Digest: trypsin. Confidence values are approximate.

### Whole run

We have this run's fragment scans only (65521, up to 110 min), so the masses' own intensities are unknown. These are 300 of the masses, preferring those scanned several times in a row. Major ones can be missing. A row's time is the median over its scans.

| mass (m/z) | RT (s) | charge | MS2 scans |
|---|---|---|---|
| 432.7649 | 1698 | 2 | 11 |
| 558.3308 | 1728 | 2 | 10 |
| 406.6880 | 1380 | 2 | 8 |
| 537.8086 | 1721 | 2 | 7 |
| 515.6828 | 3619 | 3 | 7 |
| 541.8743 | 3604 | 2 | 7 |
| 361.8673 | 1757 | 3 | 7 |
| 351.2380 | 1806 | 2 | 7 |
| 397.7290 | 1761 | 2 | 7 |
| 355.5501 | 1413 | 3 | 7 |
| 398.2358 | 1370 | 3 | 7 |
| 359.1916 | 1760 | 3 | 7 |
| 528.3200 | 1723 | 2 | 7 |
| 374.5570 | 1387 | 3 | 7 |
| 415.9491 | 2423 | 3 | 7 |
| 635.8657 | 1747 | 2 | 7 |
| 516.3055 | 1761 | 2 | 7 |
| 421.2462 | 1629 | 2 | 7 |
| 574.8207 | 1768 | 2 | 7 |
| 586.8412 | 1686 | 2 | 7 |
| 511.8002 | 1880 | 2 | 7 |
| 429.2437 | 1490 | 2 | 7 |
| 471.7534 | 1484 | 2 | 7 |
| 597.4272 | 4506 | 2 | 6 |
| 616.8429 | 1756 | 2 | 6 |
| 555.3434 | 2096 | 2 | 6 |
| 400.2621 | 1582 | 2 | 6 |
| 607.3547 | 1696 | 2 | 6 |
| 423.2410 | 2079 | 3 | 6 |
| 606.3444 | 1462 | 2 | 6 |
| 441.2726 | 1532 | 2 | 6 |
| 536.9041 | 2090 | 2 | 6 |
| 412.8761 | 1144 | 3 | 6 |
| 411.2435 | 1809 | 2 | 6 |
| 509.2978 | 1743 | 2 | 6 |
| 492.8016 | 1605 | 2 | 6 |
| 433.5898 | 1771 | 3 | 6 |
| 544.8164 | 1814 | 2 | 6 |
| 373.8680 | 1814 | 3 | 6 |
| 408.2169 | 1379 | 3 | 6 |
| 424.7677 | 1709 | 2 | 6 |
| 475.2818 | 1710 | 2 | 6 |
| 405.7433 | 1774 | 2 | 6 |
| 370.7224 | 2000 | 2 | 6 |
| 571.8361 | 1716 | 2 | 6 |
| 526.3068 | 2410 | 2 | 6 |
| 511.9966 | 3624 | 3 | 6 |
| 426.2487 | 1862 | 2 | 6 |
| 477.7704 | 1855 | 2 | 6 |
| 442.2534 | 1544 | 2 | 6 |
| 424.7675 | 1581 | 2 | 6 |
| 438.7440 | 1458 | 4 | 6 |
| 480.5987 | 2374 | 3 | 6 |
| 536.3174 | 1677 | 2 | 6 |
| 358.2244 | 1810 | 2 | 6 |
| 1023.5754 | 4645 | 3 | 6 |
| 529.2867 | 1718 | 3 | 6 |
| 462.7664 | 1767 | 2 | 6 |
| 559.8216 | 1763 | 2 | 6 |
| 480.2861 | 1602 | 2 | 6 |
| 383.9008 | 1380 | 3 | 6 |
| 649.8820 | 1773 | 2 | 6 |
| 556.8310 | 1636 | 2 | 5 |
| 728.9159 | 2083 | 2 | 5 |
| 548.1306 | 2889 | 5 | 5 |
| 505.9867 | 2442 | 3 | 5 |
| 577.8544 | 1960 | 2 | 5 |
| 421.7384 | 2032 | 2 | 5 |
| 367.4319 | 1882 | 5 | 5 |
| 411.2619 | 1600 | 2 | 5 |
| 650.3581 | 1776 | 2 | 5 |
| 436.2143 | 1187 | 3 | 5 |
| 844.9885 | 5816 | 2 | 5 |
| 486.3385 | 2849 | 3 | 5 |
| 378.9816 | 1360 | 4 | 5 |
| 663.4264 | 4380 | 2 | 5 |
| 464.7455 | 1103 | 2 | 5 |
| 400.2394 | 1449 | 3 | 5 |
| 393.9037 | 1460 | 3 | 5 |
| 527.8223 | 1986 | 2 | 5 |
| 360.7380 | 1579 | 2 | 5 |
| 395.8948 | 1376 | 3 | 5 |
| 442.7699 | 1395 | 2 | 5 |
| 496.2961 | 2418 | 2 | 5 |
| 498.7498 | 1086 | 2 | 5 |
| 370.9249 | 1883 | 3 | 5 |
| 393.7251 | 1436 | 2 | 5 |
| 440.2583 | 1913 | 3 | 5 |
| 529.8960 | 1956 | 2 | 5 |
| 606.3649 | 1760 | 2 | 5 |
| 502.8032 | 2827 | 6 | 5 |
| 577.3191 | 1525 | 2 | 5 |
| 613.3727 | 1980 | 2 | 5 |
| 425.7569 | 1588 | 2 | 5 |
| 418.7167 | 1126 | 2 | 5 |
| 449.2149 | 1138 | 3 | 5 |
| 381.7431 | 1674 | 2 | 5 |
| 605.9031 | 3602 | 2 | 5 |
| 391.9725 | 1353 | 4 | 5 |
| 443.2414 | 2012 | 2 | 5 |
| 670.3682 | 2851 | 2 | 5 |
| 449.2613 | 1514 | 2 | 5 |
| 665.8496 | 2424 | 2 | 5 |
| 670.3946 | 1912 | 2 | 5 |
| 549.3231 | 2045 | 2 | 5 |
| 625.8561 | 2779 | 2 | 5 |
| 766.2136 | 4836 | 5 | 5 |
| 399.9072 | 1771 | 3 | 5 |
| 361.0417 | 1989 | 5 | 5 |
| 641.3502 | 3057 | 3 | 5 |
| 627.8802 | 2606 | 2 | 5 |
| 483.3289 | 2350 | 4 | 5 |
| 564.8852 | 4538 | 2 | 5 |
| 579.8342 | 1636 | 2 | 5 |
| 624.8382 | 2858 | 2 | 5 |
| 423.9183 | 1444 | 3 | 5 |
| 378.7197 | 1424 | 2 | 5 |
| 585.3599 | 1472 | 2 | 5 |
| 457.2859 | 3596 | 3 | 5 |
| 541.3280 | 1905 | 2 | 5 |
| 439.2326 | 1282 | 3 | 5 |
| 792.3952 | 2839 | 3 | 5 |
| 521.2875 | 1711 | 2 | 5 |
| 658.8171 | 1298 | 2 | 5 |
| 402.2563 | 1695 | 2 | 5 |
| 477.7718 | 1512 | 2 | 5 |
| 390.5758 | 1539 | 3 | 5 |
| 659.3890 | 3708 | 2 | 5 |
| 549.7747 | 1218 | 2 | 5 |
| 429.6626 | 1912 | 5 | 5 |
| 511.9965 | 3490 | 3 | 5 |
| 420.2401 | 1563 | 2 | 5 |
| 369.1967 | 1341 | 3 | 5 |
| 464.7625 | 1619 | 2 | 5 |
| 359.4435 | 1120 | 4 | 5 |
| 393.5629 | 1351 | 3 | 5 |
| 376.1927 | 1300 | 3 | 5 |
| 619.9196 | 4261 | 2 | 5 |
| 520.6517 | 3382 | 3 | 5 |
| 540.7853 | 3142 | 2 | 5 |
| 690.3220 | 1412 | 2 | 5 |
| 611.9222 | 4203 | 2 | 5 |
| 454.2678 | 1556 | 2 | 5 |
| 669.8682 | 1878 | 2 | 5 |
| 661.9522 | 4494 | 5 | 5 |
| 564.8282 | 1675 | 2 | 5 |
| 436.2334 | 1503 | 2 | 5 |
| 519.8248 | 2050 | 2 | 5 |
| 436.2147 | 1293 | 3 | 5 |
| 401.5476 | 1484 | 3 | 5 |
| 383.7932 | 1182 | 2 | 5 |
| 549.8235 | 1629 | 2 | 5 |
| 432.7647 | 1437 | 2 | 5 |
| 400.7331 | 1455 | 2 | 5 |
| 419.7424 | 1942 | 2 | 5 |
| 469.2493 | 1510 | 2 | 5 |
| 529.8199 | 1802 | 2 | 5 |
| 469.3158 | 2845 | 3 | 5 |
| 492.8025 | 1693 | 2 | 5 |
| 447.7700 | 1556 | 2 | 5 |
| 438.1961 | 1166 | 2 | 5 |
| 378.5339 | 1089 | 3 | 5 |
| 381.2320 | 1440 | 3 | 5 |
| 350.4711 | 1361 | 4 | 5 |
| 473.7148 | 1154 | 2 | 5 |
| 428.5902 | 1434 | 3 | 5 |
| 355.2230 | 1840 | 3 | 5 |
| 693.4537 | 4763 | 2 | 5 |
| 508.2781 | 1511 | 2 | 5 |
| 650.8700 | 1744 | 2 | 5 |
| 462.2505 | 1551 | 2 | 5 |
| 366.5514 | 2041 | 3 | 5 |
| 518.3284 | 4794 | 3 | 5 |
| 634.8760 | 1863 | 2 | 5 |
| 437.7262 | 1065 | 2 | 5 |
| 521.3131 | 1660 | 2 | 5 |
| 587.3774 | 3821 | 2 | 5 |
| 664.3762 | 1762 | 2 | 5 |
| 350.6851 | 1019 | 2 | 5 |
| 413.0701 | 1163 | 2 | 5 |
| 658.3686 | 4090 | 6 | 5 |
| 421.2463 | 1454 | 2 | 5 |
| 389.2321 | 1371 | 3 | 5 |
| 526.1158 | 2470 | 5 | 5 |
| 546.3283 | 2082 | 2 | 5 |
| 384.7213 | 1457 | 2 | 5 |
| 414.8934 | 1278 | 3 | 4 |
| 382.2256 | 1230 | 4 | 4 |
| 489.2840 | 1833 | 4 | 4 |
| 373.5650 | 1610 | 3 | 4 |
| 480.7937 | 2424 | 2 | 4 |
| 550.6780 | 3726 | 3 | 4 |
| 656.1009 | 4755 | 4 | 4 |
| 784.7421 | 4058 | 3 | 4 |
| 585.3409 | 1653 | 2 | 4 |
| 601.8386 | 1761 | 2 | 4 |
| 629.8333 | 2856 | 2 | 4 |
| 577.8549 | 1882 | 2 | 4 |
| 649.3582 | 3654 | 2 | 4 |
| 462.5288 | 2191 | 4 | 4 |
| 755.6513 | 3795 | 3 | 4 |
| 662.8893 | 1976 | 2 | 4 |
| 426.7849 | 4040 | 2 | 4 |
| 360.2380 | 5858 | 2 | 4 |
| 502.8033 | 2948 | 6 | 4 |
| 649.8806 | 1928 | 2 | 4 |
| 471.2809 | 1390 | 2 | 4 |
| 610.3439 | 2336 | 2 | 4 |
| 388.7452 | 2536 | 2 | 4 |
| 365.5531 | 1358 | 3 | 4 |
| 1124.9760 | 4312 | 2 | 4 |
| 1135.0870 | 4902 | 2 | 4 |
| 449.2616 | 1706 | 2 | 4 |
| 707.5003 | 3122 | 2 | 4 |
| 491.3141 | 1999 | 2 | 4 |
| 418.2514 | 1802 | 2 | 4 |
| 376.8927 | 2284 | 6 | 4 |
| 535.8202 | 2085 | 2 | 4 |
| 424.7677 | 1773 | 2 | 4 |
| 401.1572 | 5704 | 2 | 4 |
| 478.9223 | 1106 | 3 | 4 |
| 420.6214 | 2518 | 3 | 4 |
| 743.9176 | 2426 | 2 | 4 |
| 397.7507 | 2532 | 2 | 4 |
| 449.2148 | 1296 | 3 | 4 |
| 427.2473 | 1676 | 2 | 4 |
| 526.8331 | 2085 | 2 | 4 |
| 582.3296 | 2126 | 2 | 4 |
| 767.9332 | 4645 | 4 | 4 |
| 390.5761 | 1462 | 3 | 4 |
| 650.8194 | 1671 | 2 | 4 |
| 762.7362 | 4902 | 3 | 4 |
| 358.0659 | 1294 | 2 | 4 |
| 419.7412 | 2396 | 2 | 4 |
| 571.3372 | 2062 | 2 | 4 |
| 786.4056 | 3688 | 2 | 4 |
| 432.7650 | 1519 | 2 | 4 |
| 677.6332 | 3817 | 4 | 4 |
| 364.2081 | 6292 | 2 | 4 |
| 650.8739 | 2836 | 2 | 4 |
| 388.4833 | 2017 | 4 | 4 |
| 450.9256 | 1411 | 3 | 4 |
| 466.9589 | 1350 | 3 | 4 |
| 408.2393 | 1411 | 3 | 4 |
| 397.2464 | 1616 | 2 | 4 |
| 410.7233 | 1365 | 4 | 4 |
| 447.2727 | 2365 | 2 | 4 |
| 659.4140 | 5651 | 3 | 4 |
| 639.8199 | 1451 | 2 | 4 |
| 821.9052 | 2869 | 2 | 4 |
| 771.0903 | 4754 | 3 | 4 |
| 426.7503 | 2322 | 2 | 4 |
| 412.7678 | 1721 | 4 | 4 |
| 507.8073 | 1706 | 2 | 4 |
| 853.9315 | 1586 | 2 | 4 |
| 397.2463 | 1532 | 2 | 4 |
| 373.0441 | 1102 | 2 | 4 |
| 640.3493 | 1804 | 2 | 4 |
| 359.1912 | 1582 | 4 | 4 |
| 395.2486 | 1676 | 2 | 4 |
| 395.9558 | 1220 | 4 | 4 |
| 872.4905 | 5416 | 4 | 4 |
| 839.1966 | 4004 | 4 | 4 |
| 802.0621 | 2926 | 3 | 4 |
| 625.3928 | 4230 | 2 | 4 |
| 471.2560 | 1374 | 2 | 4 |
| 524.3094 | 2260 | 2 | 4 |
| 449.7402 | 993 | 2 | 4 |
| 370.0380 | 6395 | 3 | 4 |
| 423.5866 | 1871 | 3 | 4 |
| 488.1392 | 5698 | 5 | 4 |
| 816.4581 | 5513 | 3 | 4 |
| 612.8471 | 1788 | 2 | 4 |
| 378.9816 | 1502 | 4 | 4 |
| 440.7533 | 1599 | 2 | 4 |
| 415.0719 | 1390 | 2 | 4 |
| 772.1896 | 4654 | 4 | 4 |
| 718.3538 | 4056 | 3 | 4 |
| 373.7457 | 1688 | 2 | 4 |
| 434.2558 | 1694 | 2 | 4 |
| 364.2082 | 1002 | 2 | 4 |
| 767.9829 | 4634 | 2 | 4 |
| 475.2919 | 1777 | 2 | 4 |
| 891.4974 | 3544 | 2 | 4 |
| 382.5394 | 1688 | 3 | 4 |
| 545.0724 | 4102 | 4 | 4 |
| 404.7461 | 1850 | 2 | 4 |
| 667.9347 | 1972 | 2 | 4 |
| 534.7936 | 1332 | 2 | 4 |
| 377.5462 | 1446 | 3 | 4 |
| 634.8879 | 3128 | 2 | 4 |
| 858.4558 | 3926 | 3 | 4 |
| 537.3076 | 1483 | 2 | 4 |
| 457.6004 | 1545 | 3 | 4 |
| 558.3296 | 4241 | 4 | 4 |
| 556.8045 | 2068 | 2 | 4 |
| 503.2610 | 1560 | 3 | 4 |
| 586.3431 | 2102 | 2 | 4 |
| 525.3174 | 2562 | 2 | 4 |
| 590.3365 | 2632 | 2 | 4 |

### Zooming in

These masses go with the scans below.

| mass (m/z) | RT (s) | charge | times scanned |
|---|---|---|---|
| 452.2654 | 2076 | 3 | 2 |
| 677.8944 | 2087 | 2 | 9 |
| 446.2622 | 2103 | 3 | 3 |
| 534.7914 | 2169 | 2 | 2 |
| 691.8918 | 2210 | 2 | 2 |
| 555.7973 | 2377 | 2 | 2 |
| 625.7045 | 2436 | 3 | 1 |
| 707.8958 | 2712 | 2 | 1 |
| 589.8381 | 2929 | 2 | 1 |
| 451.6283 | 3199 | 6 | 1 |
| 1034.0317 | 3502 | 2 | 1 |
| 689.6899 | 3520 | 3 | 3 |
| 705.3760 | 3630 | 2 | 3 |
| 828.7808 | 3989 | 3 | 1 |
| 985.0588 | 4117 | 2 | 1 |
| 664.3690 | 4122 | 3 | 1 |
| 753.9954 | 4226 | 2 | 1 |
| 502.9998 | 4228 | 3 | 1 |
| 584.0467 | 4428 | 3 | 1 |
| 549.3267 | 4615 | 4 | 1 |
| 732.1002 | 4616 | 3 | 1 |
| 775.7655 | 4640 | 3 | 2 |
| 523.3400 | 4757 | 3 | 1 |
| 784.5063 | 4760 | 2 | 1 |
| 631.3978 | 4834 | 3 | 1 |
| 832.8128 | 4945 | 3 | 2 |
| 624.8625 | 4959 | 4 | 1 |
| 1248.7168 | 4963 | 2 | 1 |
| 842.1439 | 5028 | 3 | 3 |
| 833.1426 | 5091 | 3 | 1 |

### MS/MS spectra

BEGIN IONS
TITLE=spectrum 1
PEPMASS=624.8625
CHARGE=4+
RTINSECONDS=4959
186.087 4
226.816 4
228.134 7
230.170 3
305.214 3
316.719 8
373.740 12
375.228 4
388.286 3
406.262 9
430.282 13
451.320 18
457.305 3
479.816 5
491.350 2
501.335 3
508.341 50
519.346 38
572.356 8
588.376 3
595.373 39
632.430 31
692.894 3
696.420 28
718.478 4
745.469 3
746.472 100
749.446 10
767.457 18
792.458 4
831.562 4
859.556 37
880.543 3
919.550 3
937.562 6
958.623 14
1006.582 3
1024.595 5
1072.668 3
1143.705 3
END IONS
Explained peaks: [(746.472, "b4+"), (508.341, "y2+"), (595.373, "y3+"), (519.346, "b2+"), (859.556, "b5+"), (632.430, "b3+"), (696.420, "y4+"), (767.457, "y5+"), (451.320, "y1+"), (958.623, "b6+"), (749.446, "y5-H2O+"), (406.262, "b1+"), (228.134, "int(LN)"), (937.562, "y7+"), (1024.595, "y8+"), (831.562, "a5+"), (375.228, "y5-H2O++"), (186.087, "int(NA)"), (718.478, "a4+"), (1006.582, "y8-H2O+"), (1072.668, "b7+"), (919.550, "y7-H2O+"), (501.335, "b2-H2O+"), (880.543, "y6+"), (1143.705, "b8+"), (305.214, "tag ion"), (491.350, "a2+")]
Candidate: [TMTpro]-TILNLVNAGNSASGLATSGK[TMTpro] [very strong, 99%]

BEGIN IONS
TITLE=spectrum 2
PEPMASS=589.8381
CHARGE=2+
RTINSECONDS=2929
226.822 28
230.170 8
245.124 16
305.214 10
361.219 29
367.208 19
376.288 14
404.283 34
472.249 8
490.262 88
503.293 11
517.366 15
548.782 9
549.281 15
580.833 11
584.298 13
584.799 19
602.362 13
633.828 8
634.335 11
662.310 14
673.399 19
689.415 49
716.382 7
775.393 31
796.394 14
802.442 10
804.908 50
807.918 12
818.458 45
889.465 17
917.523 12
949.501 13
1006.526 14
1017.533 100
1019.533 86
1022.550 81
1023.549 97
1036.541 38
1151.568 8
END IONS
Explained peaks: [(490.262, "y4+"), (689.415, "b4+"), (818.458, "b5+"), (404.283, "b1+"), (775.393, "y7+"), (361.219, "y3+"), (245.124, "y2-NH3+"), (517.366, "b2+"), (662.310, "y6+"), (376.288, "a1+"), (917.523, "b6+"), (580.833, "parent-H2O++"), (305.214, "tag ion"), (472.249, "y4-H2O+")]
Candidate: [TMTpro]-VLGDEVSR [very strong, 99%]
Likely also present: [TMTpro]-RSADFSEAVQTVR, 3+, precursor 590.65. Ions: y4+ 503.293, y5+ 602.362, y6+ 673.399, y7+ 802.442, y9+ 1036.541, y10+ 1151.568

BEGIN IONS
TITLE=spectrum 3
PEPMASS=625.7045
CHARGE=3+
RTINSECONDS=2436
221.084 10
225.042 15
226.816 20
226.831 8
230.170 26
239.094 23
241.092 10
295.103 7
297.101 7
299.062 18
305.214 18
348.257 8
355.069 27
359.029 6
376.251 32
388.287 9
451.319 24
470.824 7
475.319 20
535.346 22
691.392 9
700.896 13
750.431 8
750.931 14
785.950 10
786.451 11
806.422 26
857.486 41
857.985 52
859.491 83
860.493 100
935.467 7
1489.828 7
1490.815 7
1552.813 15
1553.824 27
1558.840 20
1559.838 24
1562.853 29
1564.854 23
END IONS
Explained peaks: [(376.251, "b1+"), (806.422, "b5+"), (451.319, "y1+"), (535.346, "y4++"), (475.319, "b2+"), (305.214, "tag ion"), (750.931, "y8++ M+1"), (700.896, "y7++"), (691.392, "b4+"), (750.431, "y8++"), (348.257, "a1+"), (470.824, "y3++"), (935.467, "b6+")]
Candidate: [TMTpro]-AVSEDEGK[TMTpro]K[TMTpro] [very strong, 99%]

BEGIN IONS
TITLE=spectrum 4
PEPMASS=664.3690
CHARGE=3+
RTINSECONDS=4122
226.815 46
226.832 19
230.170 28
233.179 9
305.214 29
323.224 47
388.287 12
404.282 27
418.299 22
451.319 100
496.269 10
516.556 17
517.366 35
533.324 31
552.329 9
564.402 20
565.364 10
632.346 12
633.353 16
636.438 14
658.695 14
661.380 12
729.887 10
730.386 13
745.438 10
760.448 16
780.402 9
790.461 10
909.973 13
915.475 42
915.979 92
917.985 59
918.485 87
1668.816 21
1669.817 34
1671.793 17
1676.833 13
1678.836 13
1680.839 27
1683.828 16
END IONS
Explained peaks: [(451.319, "y1+"), (533.324, "b2+"), (305.214, "tag ion"), (418.299, "b1+"), (564.402, "y2+"), (760.448, "b4+"), (658.695, "parent-NH3+++"), (730.386, "y10++ M+1"), (661.380, "b3+"), (729.887, "y10++")]
Candidate: [TMTpro]-IDQVVESESNLK[TMTpro] with a sodium ion in place of a proton (+21.982 Da); the site is not settled [strong, 90%]

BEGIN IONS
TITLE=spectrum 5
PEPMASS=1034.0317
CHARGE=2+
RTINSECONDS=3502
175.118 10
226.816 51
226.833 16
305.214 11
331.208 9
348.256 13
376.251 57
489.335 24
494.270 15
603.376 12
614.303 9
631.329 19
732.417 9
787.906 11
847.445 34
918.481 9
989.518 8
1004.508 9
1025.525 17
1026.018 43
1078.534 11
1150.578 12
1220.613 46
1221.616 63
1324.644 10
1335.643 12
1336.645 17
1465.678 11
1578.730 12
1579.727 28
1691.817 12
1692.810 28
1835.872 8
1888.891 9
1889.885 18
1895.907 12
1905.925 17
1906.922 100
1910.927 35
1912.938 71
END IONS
Explained peaks: [(1221.616, "y11+ M+1"), (376.251, "b1+"), (1220.613, "y11+"), (847.445, "b5+"), (489.335, "b2+"), (631.329, "y5+"), (1025.525, "parent-NH3++"), (1336.645, "y12+ M+1"), (494.270, "y4+"), (348.256, "a1+"), (1335.643, "y12+"), (603.376, "b3+"), (1578.730, "y14+"), (1691.817, "y15+"), (305.214, "tag ion"), (1078.534, "y9+"), (175.118, "y1+"), (614.303, "y5-NH3+"), (732.417, "b4+"), (331.208, "y3+"), (918.481, "b6+"), (989.518, "b7+")]
Candidate: [TMTpro]-AINEDAAGNYIHYGVR [very strong, 99%]

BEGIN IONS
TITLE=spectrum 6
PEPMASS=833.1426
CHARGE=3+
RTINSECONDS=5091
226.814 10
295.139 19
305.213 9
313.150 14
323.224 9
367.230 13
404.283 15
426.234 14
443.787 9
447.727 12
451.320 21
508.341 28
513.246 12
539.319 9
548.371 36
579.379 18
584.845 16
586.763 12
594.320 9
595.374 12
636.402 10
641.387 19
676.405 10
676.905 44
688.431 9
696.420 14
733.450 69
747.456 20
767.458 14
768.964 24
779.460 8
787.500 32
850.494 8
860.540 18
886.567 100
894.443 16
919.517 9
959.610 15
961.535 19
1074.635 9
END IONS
Relative to scan 1, this peptide measures about 0.99 Da heavier. Recurring here: that scan's y1+, y2+, y3+, y4+ and y5+. Moved by the same mass: that scan's b4+ to 747.456, b5+ to 860.540, b6+ to 959.610.
Explained peaks: [(508.341, "y2+"), (451.320, "y1+"), (747.456, "b4+"), (860.540, "b5+"), (959.610, "b6+"), (767.458, "y5+"), (696.420, "y4+"), (595.374, "y3+"), (305.213, "tag ion"), (539.319, "y9-H2O++")]
Candidate: [TMTpro]-TILN[Deamidated]LVNAGNSASGLATSGK[TMTpro] [strong, 85%]

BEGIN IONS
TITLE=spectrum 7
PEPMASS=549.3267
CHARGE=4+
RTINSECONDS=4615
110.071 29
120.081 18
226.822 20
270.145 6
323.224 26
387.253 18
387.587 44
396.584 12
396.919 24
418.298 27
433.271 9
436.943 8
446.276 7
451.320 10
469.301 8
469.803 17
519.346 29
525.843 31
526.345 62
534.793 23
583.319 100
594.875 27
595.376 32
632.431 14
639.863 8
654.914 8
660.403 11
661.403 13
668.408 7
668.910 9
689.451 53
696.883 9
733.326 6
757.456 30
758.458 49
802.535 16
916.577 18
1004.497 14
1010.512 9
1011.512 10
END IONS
Explained peaks: [(583.319, "y8++"), (689.451, "b4+"), (519.346, "b2+"), (418.298, "b1+"), (534.793, "y7++"), (916.577, "b6+"), (802.535, "b5+"), (632.431, "b3+"), (451.320, "y1+"), (696.883, "y10++"), (639.863, "y9++")]
Candidate: [TMTpro]-ITIGLNLPSGEMGRK[TMTpro] [very strong, 99%]

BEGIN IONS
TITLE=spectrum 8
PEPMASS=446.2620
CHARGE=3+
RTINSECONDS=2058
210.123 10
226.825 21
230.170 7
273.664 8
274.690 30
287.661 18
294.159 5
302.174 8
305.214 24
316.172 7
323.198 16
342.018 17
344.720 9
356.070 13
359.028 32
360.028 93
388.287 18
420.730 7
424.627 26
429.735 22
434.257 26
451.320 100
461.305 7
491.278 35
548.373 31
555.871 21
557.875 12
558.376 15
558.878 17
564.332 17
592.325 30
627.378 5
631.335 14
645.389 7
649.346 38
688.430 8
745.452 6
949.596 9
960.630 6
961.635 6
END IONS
Explained peaks: [(451.320, "y1+"), (649.346, "b4+"), (491.278, "b2+"), (548.373, "y2+"), (592.325, "b3+"), (274.690, "y2++"), (434.257, "b1+"), (305.214, "tag ion"), (564.332, "a3+"), (631.335, "b4-H2O+"), (344.720, "y4++"), (688.430, "y4+"), (745.452, "y5+")]
Candidate: [TMTpro]-EGTGAS[Dehydrated]PK[TMTpro] [strong, 85%]

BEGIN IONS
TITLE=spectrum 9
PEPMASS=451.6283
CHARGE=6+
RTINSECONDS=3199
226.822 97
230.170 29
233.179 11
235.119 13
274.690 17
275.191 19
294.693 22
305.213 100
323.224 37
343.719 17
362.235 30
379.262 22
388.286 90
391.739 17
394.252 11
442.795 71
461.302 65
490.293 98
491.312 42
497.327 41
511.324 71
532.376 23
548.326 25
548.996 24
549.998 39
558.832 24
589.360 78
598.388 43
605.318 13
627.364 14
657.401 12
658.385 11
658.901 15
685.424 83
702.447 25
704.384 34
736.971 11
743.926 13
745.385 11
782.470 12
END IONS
Explained peaks: [(305.213, "tag ion"), (490.293, "b2+"), (685.424, "y3+"), (589.360, "b3+"), (491.312, "y8+++"), (362.235, "b1+"), (702.447, "b4+"), (294.693, "y2++")]
Candidate: [TMTpro]-GQVLVK[TMTpro]PGTVK[TMTpro]PHK[TMTpro] [very strong, 99%]

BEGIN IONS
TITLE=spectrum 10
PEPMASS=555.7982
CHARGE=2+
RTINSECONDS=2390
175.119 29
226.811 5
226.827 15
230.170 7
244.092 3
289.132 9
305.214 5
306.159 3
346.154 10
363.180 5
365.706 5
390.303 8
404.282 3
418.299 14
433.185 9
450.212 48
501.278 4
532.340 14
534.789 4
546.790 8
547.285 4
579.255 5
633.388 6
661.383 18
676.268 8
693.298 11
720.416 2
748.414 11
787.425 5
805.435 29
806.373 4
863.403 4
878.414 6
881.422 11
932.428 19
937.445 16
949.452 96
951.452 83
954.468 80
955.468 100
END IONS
Explained peaks: [(450.212, "y4+"), (805.435, "b5+"), (175.119, "y1+"), (661.383, "b3+"), (532.340, "b2+"), (418.299, "b1+"), (693.298, "y6+"), (748.414, "b4+"), (346.154, "y3-NH3+"), (289.132, "y2-NH3+"), (433.185, "y4-NH3+"), (546.790, "parent-H2O++"), (676.268, "y6-NH3+"), (390.303, "a1+"), (633.388, "a3+"), (579.255, "y5+"), (363.180, "y3+"), (787.425, "b5-H2O+"), (305.214, "tag ion"), (547.285, "parent-NH3++"), (306.159, "y2+"), (720.416, "a4+")]
Candidate: [TMTpro]-LNESGMR [very strong, 99%]

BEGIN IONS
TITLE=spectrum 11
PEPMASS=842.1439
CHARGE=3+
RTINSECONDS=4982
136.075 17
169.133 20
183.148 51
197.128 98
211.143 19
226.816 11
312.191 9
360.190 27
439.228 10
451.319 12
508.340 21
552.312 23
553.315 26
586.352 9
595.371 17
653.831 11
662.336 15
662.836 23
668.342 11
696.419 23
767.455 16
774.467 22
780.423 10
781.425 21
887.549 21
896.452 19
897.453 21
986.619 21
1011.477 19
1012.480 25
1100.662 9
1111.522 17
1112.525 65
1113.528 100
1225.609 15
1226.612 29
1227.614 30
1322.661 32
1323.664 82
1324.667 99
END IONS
Explained peaks: [(696.419, "y4+"), (774.467, "b4+"), (508.340, "y2+"), (986.619, "b6+"), (887.549, "b5+"), (595.371, "y3+"), (767.455, "y5+"), (451.319, "y1+"), (1100.662, "b7+")]
Candidate: [TMTpro]-T[Formyl]ILNLVNAGNSASGLATSGK[TMTpro] [very weak, 35%]

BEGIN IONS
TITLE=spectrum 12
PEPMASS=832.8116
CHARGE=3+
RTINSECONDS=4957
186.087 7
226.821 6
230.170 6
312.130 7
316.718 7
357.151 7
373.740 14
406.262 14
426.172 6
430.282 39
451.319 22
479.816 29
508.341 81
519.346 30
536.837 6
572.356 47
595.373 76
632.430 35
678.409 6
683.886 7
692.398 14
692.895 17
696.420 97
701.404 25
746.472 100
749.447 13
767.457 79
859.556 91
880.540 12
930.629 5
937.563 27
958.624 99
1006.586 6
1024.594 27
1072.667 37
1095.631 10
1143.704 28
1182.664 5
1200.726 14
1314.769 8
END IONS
Same neutral mass as scan 1, in a different charge state and at about the same time. Shared peaks include that scan's y1+, y2+, y3+, y4+, y5+, y6+, y7+ and y8+.
Explained peaks: [(746.472, "b4+"), (958.624, "b6+"), (696.420, "y4+"), (859.556, "b5+"), (508.341, "y2+"), (767.457, "y5+"), (595.373, "y3+"), (1072.667, "b7+"), (632.430, "b3+"), (519.346, "b2+"), (1143.704, "b8+"), (1024.594, "y8+"), (937.563, "y7+"), (451.319, "y1+"), (1200.726, "b9+"), (406.262, "b1+"), (749.447, "y5-H2O+"), (880.540, "y6+"), (1095.631, "y9+"), (1314.769, "b10+"), (186.087, "int(NA)"), (357.151, "int(NAGN)"), (1006.586, "y8-H2O+"), (678.409, "y4-H2O+"), (930.629, "a6+"), (1182.664, "y10+")]
Candidate: [TMTpro]-TILNLVNAGNSASGLATSGK[TMTpro] [very strong, 99%]

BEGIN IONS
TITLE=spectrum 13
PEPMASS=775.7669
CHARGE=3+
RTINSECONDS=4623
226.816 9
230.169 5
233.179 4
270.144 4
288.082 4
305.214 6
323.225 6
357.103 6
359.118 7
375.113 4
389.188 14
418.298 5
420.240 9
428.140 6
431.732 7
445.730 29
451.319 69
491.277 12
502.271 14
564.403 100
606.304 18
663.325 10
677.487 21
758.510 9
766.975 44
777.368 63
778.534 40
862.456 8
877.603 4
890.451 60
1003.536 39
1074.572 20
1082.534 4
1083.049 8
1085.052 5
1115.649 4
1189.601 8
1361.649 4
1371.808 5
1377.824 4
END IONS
Explained peaks: [(564.403, "y2+"), (451.319, "y1+"), (777.368, "b5+"), (890.451, "b6+"), (778.534, "y4+"), (1003.536, "b7+"), (677.487, "y3+"), (1074.572, "b8+"), (606.304, "b3+"), (491.277, "b2+"), (663.325, "b4+"), (420.240, "b1+"), (862.456, "a6+"), (1189.601, "b9+"), (359.118, "int(ADGD)"), (305.214, "tag ion"), (1361.649, "b11+"), (877.603, "y5+"), (288.082, "int(DGD)"), (375.113, "int(DGDS)")]
Candidate: [TMTpro]-DAN[Deamidated]GNLLADGDSVTIIK[TMTpro] [very strong, 99%]

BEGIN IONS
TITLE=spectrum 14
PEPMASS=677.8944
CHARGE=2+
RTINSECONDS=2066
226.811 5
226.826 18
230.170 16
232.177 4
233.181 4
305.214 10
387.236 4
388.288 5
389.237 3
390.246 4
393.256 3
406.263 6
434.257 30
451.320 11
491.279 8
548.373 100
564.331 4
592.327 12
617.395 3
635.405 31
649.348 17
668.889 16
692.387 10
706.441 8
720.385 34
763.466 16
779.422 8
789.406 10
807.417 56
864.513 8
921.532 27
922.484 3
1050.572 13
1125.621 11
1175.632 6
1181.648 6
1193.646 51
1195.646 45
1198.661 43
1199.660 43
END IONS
Against scan 8, the neutral mass is about 18.01 Da heavier. Shared peaks include scan 8's b1+, b2+, b3+, b4+, y1+ and y2+. Moved by the same mass: scan 8's y4+ to 706.441, y5+ to 763.466.
Explained peaks: [(548.373, "y2+"), (807.417, "b6+"), (720.385, "b5+"), (635.405, "y3+"), (434.257, "b1+"), (921.532, "y7+"), (649.348, "b4+"), (763.466, "y5+"), (668.889, "parent-H2O++"), (592.327, "b3+"), (451.320, "y1+"), (692.387, "a5+"), (305.214, "tag ion"), (789.406, "b6-H2O+"), (864.513, "y6+"), (779.422, "a6+"), (491.279, "b2+"), (706.441, "y4+"), (406.263, "a1+"), (564.331, "a3+"), (617.395, "y3-H2O+")]
Candidate: [TMTpro]-EGTGASPK[TMTpro] [very strong, 99%]

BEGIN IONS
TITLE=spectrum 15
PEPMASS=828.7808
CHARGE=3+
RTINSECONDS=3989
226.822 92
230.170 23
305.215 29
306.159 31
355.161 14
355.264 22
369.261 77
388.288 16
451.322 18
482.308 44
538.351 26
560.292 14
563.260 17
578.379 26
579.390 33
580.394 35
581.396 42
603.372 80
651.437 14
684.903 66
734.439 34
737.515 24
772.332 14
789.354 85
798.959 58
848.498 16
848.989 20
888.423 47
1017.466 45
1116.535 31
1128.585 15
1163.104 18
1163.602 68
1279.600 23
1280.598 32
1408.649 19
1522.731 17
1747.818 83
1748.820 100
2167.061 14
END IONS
Explained peaks: [(1748.820, "y14+ M+1"), (789.354, "y6+"), (1747.818, "y14+"), (603.372, "b5++"), (369.261, "b1++"), (684.903, "b6++"), (798.959, "b8++"), (888.423, "y7+"), (1017.466, "y8+"), (482.308, "b3++"), (734.439, "b7++"), (1280.598, "y10+ M+1"), (1116.535, "y9+"), (306.159, "y2+"), (305.215, "tag ion"), (737.515, "b1+"), (1279.600, "y10+"), (1408.649, "y11+"), (563.260, "y4+"), (848.498, "b9++"), (772.332, "y6-NH3+"), (355.161, "int(PEQ)")]
Candidate: [TMTpro]-K[TMTpro]PEIEYVEVPEQEMR [very strong, 99%]

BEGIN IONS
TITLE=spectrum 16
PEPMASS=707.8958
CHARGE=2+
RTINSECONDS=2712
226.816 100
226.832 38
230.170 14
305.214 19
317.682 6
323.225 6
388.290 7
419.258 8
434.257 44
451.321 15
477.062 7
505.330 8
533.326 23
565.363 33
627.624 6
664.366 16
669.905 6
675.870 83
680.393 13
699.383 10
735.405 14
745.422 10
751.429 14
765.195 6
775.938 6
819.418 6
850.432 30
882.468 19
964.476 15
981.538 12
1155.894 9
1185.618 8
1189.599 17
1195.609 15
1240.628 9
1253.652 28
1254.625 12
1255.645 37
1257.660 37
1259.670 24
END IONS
Explained peaks: [(434.257, "b1+"), (565.363, "y2+"), (850.432, "b5+"), (533.326, "b2+"), (882.468, "y5+"), (305.214, "tag ion"), (664.366, "b3+"), (451.321, "y1+"), (964.476, "b6+"), (735.405, "b4+"), (751.429, "y4+"), (680.393, "y3+"), (981.538, "y6+"), (699.383, "parent-NH3++"), (505.330, "a2+")]
Candidate: [TMTpro]-EVMADNK[TMTpro] [very strong, 99%]

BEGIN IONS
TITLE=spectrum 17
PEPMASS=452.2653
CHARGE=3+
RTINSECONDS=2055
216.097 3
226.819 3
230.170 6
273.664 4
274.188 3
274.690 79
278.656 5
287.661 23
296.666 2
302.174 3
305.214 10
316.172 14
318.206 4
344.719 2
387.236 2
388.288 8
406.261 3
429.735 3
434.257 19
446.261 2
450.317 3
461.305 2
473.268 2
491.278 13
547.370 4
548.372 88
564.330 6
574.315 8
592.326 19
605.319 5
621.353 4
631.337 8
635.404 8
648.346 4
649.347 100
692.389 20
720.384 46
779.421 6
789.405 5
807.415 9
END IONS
Same neutral mass as scan 14, at another charge and at about the same time. Recurring here: scan 14's b1+, b2+, b3+, b4+, b5+, b6+, y2+ and y3+.
Explained peaks: [(649.347, "b4+"), (548.372, "y2+"), (274.690, "y2++"), (720.384, "b5+"), (692.389, "a5+"), (592.326, "b3+"), (434.257, "b1+"), (491.278, "b2+"), (305.214, "tag ion"), (807.415, "b6+"), (631.337, "b4-H2O+"), (574.315, "b3-H2O+"), (635.404, "y3+"), (564.330, "a3+"), (779.421, "a6+"), (789.405, "b6-H2O+"), (621.353, "a4+"), (318.206, "y3++"), (216.097, "int(GTG)"), (406.261, "a1+"), (446.261, "parent-H2O+++"), (344.719, "y4-H2O++"), (473.268, "b2-H2O+")]
Candidate: [TMTpro]-EGTGASPK[TMTpro] [very strong, 99%]

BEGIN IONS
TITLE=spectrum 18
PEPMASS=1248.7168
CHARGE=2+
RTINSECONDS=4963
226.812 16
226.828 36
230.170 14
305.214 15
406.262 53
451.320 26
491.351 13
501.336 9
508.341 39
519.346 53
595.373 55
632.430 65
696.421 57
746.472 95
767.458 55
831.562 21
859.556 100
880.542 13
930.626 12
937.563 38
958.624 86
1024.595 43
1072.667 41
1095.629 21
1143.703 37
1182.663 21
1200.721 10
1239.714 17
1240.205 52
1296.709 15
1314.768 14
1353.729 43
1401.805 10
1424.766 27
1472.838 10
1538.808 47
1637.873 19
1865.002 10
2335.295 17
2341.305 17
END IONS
The same neutral mass as scan 1, in a different charge state and at about the same time. The peaks in common include that scan's y1+, y2+, y3+, y4+, y5+, y6+, y7+ and y8+.
Explained peaks: [(859.556, "b5+"), (746.472, "b4+"), (958.624, "b6+"), (632.430, "b3+"), (696.421, "y4+"), (595.373, "y3+"), (767.458, "y5+"), (406.262, "b1+"), (519.346, "b2+"), (1240.205, "parent-NH3++"), (1538.808, "y14+"), (1353.729, "y12+"), (1024.595, "y8+"), (1072.667, "b7+"), (508.341, "y2+"), (937.563, "y7+"), (1143.703, "b8+"), (1424.766, "y13+"), (451.320, "y1+"), (1182.663, "y10+"), (831.562, "a5+"), (1095.629, "y9+"), (1637.873, "y15+"), (1239.714, "parent-H2O++"), (305.214, "tag ion"), (1296.709, "y11+"), (1314.768, "b10+"), (880.542, "y6+"), (491.351, "a2+"), (930.626, "a6+"), (1401.805, "b11+"), (1865.002, "y17+"), (1472.838, "b12+"), (1200.721, "b9+"), (501.336, "b2-H2O+")]
Candidate: [TMTpro]-TILNLVNAGNSASGLATSGK[TMTpro] [very strong, 99%]

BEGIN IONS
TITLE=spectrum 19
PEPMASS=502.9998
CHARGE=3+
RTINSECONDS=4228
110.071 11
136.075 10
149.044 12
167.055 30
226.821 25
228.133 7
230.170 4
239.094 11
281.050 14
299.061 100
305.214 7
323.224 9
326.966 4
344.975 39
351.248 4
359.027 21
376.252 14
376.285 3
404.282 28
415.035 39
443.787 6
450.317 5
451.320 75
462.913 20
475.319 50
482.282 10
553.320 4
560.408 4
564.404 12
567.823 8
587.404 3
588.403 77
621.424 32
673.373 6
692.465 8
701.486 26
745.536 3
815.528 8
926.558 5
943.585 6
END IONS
Explained peaks: [(588.403, "b3+"), (451.320, "y1+"), (475.319, "b2+"), (621.424, "y3+"), (701.486, "b4+"), (376.252, "b1+"), (564.404, "y2+"), (692.465, "y4+"), (815.528, "b5+"), (305.214, "tag ion"), (228.133, "int(LN)"), (943.585, "b7+"), (926.558, "b7-NH3+"), (560.408, "a3+")]
Candidate: [TMTpro]-AVILNAGIK[TMTpro] [very strong, 99%]

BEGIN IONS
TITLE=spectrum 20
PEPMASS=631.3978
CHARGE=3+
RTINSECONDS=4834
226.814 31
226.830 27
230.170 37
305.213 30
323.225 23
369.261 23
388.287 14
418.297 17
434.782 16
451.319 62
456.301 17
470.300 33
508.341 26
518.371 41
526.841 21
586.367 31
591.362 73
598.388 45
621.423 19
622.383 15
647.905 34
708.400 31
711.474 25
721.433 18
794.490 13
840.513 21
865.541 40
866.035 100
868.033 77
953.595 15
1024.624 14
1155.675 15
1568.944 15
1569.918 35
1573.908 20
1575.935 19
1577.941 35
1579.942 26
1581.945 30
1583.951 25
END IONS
Explained peaks: [(591.362, "b5++"), (451.319, "y1+"), (598.388, "y2+"), (647.905, "b6++"), (470.300, "b3++"), (305.213, "tag ion"), (711.474, "y3+"), (369.261, "b1++"), (526.841, "b4++"), (840.513, "y4+"), (721.433, "b7++"), (434.782, "b2++"), (953.595, "y5+"), (1155.675, "y7+")]
Candidate: [TMTpro]-K[TMTpro]MALELFK[TMTpro] [very strong, 99%]

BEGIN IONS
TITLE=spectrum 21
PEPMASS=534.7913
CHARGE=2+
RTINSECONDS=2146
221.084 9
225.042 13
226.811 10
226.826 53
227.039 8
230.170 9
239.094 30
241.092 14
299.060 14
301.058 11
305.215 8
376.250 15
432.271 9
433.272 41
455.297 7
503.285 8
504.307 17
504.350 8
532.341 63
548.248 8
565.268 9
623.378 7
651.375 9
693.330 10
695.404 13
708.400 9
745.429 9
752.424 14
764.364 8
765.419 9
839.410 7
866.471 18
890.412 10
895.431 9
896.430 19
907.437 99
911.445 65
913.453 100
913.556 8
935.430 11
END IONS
Explained peaks: [(504.307, "b2+"), (376.250, "b1+"), (693.330, "y6+"), (565.268, "y5+"), (765.419, "b5+"), (651.375, "b3+"), (708.400, "b4+"), (305.215, "tag ion"), (548.248, "y5-NH3+"), (623.378, "a3+")]
Candidate: [TMTpro]-AQFGGQ[Deamidated]R [moderate, 80%]

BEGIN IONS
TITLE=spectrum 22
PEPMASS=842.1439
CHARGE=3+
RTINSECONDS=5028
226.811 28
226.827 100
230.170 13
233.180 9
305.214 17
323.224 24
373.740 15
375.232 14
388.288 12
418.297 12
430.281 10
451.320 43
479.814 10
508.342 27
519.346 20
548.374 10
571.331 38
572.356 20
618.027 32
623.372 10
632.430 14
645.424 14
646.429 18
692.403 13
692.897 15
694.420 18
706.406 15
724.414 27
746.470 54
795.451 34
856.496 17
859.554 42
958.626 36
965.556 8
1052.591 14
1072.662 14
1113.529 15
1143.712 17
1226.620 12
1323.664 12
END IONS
Against scan 1, this peptide measures about 27.99 Da heavier. Recurring here: that scan's b3+, b4+, b5+, b6+, b7+, b8+, y1+ and y2+. Moved by the same mass: scan 1's y3+ to 623.372, y4+ to 724.414, y5+ to 795.451, y7+ to 965.556, y8+ to 1052.591.
Explained peaks: [(746.470, "b4+"), (451.320, "y1+"), (859.554, "b5+"), (958.626, "b6+"), (795.451, "y5+"), (508.342, "y2+"), (724.414, "y4+"), (519.346, "b2+"), (305.214, "tag ion"), (1143.712, "b8+"), (706.406, "y4-H2O+"), (1052.591, "y8+"), (632.430, "b3+"), (1072.662, "b7+"), (623.372, "y3+"), (965.556, "y7+")]
Candidate: [TMTpro]-TILNLVNAGNSASGLATS[Formyl]GK[TMTpro] [strong, 85%]

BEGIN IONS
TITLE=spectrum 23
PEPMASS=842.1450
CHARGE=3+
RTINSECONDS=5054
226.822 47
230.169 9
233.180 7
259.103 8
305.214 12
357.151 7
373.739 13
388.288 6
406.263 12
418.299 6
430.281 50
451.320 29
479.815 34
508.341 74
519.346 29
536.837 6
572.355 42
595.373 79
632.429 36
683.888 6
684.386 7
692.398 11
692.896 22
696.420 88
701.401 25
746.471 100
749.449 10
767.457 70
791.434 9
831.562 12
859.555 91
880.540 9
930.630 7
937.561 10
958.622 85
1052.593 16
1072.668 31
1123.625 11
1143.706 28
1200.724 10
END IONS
Same precursor as scan 22 and at about the same time. A modification may sit on another residue here, which would move the fragments between the two sites. Shared peaks include that scan's b4+, b5+, b6+, b7+, b8+, y1+, y2+ and y8+.
Explained peaks: [(746.471, "b4+"), (859.555, "b5+"), (696.420, "y4+"), (958.622, "b6+"), (595.373, "y3+"), (508.341, "y2+"), (767.457, "y5+"), (632.429, "b3+"), (1072.668, "b7+"), (519.346, "b2+"), (451.320, "y1+"), (1143.706, "b8+"), (1052.593, "y8+"), (831.562, "a5+"), (406.263, "b1+"), (305.214, "tag ion"), (1123.625, "y9+"), (1200.724, "b9+"), (937.561, "y7+"), (749.449, "y5-H2O+"), (880.540, "y6+"), (259.103, "int(GNS)"), (930.630, "a6+"), (357.151, "int(NAGN)")]
Candidate: [TMTpro]-TILNLVNAGNSAS[Formyl]GLATSGK[TMTpro] [strong, 90%]

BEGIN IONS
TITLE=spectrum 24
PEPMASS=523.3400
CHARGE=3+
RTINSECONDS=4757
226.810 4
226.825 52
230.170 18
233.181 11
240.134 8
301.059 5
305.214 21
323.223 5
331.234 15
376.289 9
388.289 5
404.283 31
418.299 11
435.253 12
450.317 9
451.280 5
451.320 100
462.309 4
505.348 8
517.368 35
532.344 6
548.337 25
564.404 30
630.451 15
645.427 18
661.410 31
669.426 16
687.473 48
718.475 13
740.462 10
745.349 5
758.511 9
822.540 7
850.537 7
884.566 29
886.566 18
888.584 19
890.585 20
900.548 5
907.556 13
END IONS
Explained peaks: [(451.320, "y1+"), (687.473, "b4+"), (517.368, "b2+"), (404.283, "b1+"), (564.404, "y2+"), (305.214, "tag ion"), (630.451, "b3+"), (331.234, "y3++"), (718.475, "y4+"), (907.556, "b6+"), (376.289, "a1+"), (850.537, "b5+"), (822.540, "a5+")]
Candidate: [TMTpro]-VILGYGPIK[TMTpro] [very strong, 99%]

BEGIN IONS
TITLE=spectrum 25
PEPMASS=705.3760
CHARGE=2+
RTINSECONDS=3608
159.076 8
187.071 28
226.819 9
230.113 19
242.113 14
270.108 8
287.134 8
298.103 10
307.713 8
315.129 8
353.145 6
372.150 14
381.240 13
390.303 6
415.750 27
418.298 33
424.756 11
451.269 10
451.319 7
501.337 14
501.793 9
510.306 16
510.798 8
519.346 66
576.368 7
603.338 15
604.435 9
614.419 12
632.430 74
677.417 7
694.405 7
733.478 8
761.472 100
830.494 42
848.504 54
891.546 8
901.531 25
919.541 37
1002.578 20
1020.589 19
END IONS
Explained peaks: [(761.472, "b4+"), (632.430, "b3+"), (519.346, "b2+"), (848.504, "b5+"), (830.494, "b5-H2O+"), (919.541, "b6+"), (418.298, "b1+"), (187.071, "y2-H2O+"), (901.531, "b6-H2O+"), (1002.578, "b7-H2O+"), (230.113, "int(TQ)"), (1020.589, "b7+"), (372.150, "y4-H2O+"), (501.337, "b2-H2O+"), (614.419, "b3-H2O+"), (604.435, "a3+"), (315.129, "int(QGE)"), (159.076, "int(SA)"), (733.478, "a4+"), (891.546, "a6+"), (287.134, "int(TQG)"), (390.303, "a1+")]
Candidate: [TMTpro]-LTIESATQGEG [very strong, 99%]

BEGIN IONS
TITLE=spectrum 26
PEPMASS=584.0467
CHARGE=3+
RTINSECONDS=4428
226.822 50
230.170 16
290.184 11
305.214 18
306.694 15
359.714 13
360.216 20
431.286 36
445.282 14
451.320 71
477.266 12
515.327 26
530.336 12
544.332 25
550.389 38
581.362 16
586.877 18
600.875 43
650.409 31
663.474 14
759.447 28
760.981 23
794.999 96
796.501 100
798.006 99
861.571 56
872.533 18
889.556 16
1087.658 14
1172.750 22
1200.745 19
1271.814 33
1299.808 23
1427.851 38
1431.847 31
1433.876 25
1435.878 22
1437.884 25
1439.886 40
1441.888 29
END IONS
Explained peaks: [(451.320, "y1+"), (861.571, "y5+"), (600.875, "b8++"), (550.389, "y2+"), (431.286, "y5++"), (1271.814, "a9+"), (650.409, "b9++"), (759.447, "b4-NH3+"), (515.327, "b2-NH3+"), (544.332, "b7++"), (1299.808, "b9+"), (1172.750, "a8+"), (1200.745, "b8+"), (305.214, "tag ion"), (872.533, "b5-NH3+"), (889.556, "b5+"), (306.694, "b3-NH3++"), (663.474, "y3+"), (1087.658, "b7+"), (445.282, "b5++")]
Candidate: [TMTpro]-ARPFLPTLVK[TMTpro] [strong, 90%]

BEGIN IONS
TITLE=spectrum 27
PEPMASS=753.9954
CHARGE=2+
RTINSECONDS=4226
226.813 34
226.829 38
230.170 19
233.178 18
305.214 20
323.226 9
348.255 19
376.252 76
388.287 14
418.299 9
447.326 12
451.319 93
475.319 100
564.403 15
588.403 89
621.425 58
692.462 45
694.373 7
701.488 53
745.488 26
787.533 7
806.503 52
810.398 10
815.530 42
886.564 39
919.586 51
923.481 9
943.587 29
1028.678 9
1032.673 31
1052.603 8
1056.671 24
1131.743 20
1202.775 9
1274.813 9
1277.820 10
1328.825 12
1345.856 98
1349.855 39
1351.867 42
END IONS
The same neutral mass as scan 19, at another charge and at about the same time. The peaks in common include scan 19's b3+, b4+, b5+, b7+, y1+, y2+, y3+ and y4+.
Explained peaks: [(475.319, "b2+"), (451.319, "y1+"), (588.403, "b3+"), (376.252, "b1+"), (621.425, "y3+"), (701.488, "b4+"), (806.503, "y5+"), (919.586, "y6+"), (692.462, "y4+"), (815.530, "b5+"), (886.564, "b6+"), (1032.673, "y7+"), (943.587, "b7+"), (745.488, "parent-NH3++"), (1056.671, "b8+"), (305.214, "tag ion"), (1131.743, "y8+"), (348.255, "a1+"), (564.403, "y2+"), (447.326, "a2+"), (1028.678, "a8+"), (787.533, "a5+")]
Candidate: [TMTpro]-AVILNAGIK[TMTpro] [very strong, 99%]

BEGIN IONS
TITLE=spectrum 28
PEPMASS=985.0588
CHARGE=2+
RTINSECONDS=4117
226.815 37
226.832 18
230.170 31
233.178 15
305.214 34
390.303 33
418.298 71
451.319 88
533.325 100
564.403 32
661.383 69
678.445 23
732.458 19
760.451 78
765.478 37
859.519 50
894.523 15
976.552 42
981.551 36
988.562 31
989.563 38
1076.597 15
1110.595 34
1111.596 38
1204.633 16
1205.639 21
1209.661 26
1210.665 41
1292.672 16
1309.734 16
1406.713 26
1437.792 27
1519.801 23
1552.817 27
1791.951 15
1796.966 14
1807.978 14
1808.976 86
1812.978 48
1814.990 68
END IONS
Against scan 4, this peptide measures about 21.98 Da lighter. The peaks in common include scan 4's b1+, b2+, b3+, b4+, y1+ and y2+.
Explained peaks: [(533.325, "b2+"), (451.319, "y1+"), (760.451, "b4+"), (418.298, "b1+"), (661.383, "b3+"), (859.519, "b5+"), (976.552, "parent-NH3++"), (1111.596, "y7+ M+1"), (989.563, "b6+ M+1"), (765.478, "y4+"), (981.551, "y6+"), (305.214, "tag ion"), (1110.595, "y7+"), (390.303, "a1+"), (564.403, "y2+"), (988.562, "b6+"), (1209.661, "y8+"), (678.445, "y3+"), (1205.639, "b8+ M+1"), (732.458, "a4+"), (1204.633, "b8+"), (894.523, "y5+")]
Candidate: [TMTpro]-IDQVVESESNLK[TMTpro] [very strong, 99%]

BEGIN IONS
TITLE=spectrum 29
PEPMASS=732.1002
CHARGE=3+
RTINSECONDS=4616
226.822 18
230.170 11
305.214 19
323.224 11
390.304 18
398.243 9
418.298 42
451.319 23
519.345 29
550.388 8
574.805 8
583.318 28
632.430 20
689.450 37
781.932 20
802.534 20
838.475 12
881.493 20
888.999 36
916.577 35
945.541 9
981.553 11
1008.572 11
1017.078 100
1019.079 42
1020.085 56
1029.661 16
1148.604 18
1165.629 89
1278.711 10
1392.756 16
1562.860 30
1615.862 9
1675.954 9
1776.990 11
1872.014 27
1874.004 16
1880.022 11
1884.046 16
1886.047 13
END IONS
Same neutral mass as scan 7, at another charge and at about the same time. Shared peaks include that scan's b1+, b2+, b3+, b4+, b5+, b6+, y1+ and y8++.
Explained peaks: [(1165.629, "y8+"), (418.298, "b1+"), (689.450, "b4+"), (888.999, "y14++"), (916.577, "b6+"), (1562.860, "y12+"), (519.345, "b2+"), (583.318, "y8++"), (451.319, "y1+"), (781.932, "y12++"), (802.534, "b5+"), (632.430, "b3+"), (305.214, "tag ion"), (390.304, "a1+"), (1148.604, "y8-NH3+"), (1029.661, "b7+"), (1392.756, "y10+"), (838.475, "y13++"), (1776.990, "y14+"), (981.553, "y6+"), (1278.711, "y9+"), (398.243, "y4++"), (1675.954, "y13+"), (574.805, "y8-NH3++")]
Candidate: [TMTpro]-ITIGLNLPSGEMGRK[TMTpro] [very strong, 99%]

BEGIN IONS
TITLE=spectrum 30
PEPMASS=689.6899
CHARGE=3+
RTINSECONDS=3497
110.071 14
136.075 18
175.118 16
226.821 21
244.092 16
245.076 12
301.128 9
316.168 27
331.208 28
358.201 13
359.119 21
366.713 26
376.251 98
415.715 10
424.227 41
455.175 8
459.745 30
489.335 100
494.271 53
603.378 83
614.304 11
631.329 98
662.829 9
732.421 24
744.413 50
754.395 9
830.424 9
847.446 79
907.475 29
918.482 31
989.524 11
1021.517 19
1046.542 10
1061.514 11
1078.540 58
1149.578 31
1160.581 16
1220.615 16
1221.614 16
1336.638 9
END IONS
The same neutral mass as scan 5, in a different charge state and at about the same time. Recurring here: that scan's b6+, b7+, y1+, y3+, y4+, y5+, y9+ and y11+.
Explained peaks: [(489.335, "b2+"), (631.329, "y5+"), (376.251, "b1+"), (603.378, "b3+"), (847.446, "b5+"), (1078.540, "y9+"), (494.271, "y4+"), (744.413, "y6+"), (1149.578, "y10+"), (918.482, "b6+"), (907.475, "y7+"), (331.208, "y3+"), (316.168, "y5++"), (732.421, "b4+"), (359.119, "int(NED)"), (1021.517, "y8+"), (136.075, "Imm-Y"), (1221.614, "y11+ M+1"), (175.118, "y1+"), (1160.581, "b9+"), (244.092, "int(NE)"), (1220.615, "y11+"), (110.071, "Imm-H"), (245.076, "int(ED)"), (614.304, "y5-NH3+"), (1061.514, "y9-NH3+"), (989.524, "b7+"), (1046.542, "b8+"), (301.128, "int(HY)"), (830.424, "b5-NH3+")]
Candidate: [TMTpro]-AINEDAAGNYIHYGVR [very strong, 99%]

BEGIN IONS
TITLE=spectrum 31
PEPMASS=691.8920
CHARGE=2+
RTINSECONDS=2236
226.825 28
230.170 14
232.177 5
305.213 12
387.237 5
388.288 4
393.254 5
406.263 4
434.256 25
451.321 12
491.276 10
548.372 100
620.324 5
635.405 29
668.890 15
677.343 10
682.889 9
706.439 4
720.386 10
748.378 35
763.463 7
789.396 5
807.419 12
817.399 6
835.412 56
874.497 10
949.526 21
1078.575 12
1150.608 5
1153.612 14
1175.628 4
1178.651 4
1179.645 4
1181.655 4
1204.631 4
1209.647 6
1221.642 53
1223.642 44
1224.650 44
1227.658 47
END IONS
Relative to scan 14, this peptide measures about 28.00 Da heavier. Shared peaks include that scan's b1+, b2+, y1+, y2+, y3+, y4+ and y5+. Shifted by that mass: that scan's b3+ to 620.324, b4+ to 677.343, b5+ to 748.378, b6+ to 835.412, y7+ to 949.526.
Explained peaks: [(548.372, "y2+"), (835.412, "b6+"), (748.378, "b5+"), (635.405, "y3+"), (434.256, "b1+"), (949.526, "y7+"), (305.213, "tag ion"), (451.321, "y1+"), (807.419, "a6+"), (720.386, "a5+"), (874.497, "y6-H2O+"), (677.343, "b4+"), (491.276, "b2+"), (682.889, "parent-H2O++"), (763.463, "y5+"), (817.399, "b6-H2O+"), (620.324, "b3+"), (406.263, "a1+"), (706.439, "y4+")]
Candidate: [TMTpro]-EGT[Formyl]GASPK[TMTpro] [strong, 90%]

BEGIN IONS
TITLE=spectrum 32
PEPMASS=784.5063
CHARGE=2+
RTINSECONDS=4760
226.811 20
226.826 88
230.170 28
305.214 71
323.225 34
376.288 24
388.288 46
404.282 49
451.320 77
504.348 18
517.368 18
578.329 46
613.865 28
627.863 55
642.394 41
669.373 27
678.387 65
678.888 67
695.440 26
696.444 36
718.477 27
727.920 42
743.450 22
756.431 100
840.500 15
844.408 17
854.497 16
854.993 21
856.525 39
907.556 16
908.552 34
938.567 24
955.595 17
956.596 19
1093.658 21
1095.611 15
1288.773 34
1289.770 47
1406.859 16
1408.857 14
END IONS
The same neutral mass as scan 24, at another charge and at about the same time. The peaks in common include scan 24's b1+, b2+, b6+, y1+ and y4+.
Explained peaks: [(451.320, "y1+"), (305.214, "tag ion"), (404.282, "b1+"), (718.477, "y4+"), (938.567, "y6+"), (376.288, "a1+"), (517.368, "b2+"), (907.556, "b6+")]
Candidate: [TMTpro]-VILGYGPIK[TMTpro] [very strong, 99%]

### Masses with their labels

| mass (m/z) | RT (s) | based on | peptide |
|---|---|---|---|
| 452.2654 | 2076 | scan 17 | [TMTpro]-EGTGASPK[TMTpro] |
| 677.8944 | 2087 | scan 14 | [TMTpro]-EGTGASPK[TMTpro] |
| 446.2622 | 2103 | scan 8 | [TMTpro]-EGTGAS[Dehydrated]PK[TMTpro] |
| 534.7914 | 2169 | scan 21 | [TMTpro]-AQFGGQ[Deamidated]R (uncertain) |
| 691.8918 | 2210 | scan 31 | [TMTpro]-EGT[Formyl]GASPK[TMTpro] |
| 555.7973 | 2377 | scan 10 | [TMTpro]-LNESGMR |
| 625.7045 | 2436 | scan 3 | [TMTpro]-AVSEDEGK[TMTpro]K[TMTpro] |
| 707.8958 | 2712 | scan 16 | [TMTpro]-EVMADNK[TMTpro] |
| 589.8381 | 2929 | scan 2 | [TMTpro]-VLGDEVSR |
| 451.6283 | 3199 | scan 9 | [TMTpro]-GQVLVK[TMTpro]PGTVK[TMTpro]PHK[TMTpro] |
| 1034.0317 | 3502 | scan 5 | [TMTpro]-AINEDAAGNYIHYGVR |
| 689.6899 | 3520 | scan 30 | [TMTpro]-AINEDAAGNYIHYGVR |
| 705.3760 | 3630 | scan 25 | [TMTpro]-LTIESATQGEG |
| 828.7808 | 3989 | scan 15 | [TMTpro]-K[TMTpro]PEIEYVEVPEQEMR |
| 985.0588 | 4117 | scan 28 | [TMTpro]-IDQVVESESNLK[TMTpro] |
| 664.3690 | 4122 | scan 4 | [TMTpro]-IDQVVESESNLK[TMTpro] plus a sodium ion in place of a proton (+21.982 Da), site not determined |
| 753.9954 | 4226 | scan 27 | [TMTpro]-AVILNAGIK[TMTpro] |
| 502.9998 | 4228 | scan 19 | [TMTpro]-AVILNAGIK[TMTpro] |
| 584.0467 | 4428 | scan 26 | [TMTpro]-ARPFLPTLVK[TMTpro] |
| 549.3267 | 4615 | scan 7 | [TMTpro]-ITIGLNLPSGEMGRK[TMTpro] |
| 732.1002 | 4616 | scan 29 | [TMTpro]-ITIGLNLPSGEMGRK[TMTpro] |
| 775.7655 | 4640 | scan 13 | [TMTpro]-DAN[Deamidated]GNLLADGDSVTIIK[TMTpro] |
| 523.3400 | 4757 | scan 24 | [TMTpro]-VILGYGPIK[TMTpro] |
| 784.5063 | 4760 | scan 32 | [TMTpro]-VILGYGPIK[TMTpro] |
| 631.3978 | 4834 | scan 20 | [TMTpro]-K[TMTpro]MALELFK[TMTpro] |
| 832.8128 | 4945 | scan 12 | [TMTpro]-TILNLVNAGNSASGLATSGK[TMTpro] |
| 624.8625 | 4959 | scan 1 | [TMTpro]-TILNLVNAGNSASGLATSGK[TMTpro] |
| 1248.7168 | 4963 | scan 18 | [TMTpro]-TILNLVNAGNSASGLATSGK[TMTpro] |
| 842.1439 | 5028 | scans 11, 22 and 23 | [TMTpro]-TILNLVNAGNSAS[Formyl]GLATSGK[TMTpro] |
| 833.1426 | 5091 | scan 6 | [TMTpro]-TILN[Deamidated]LVNAGNSASGLATSGK[TMTpro] |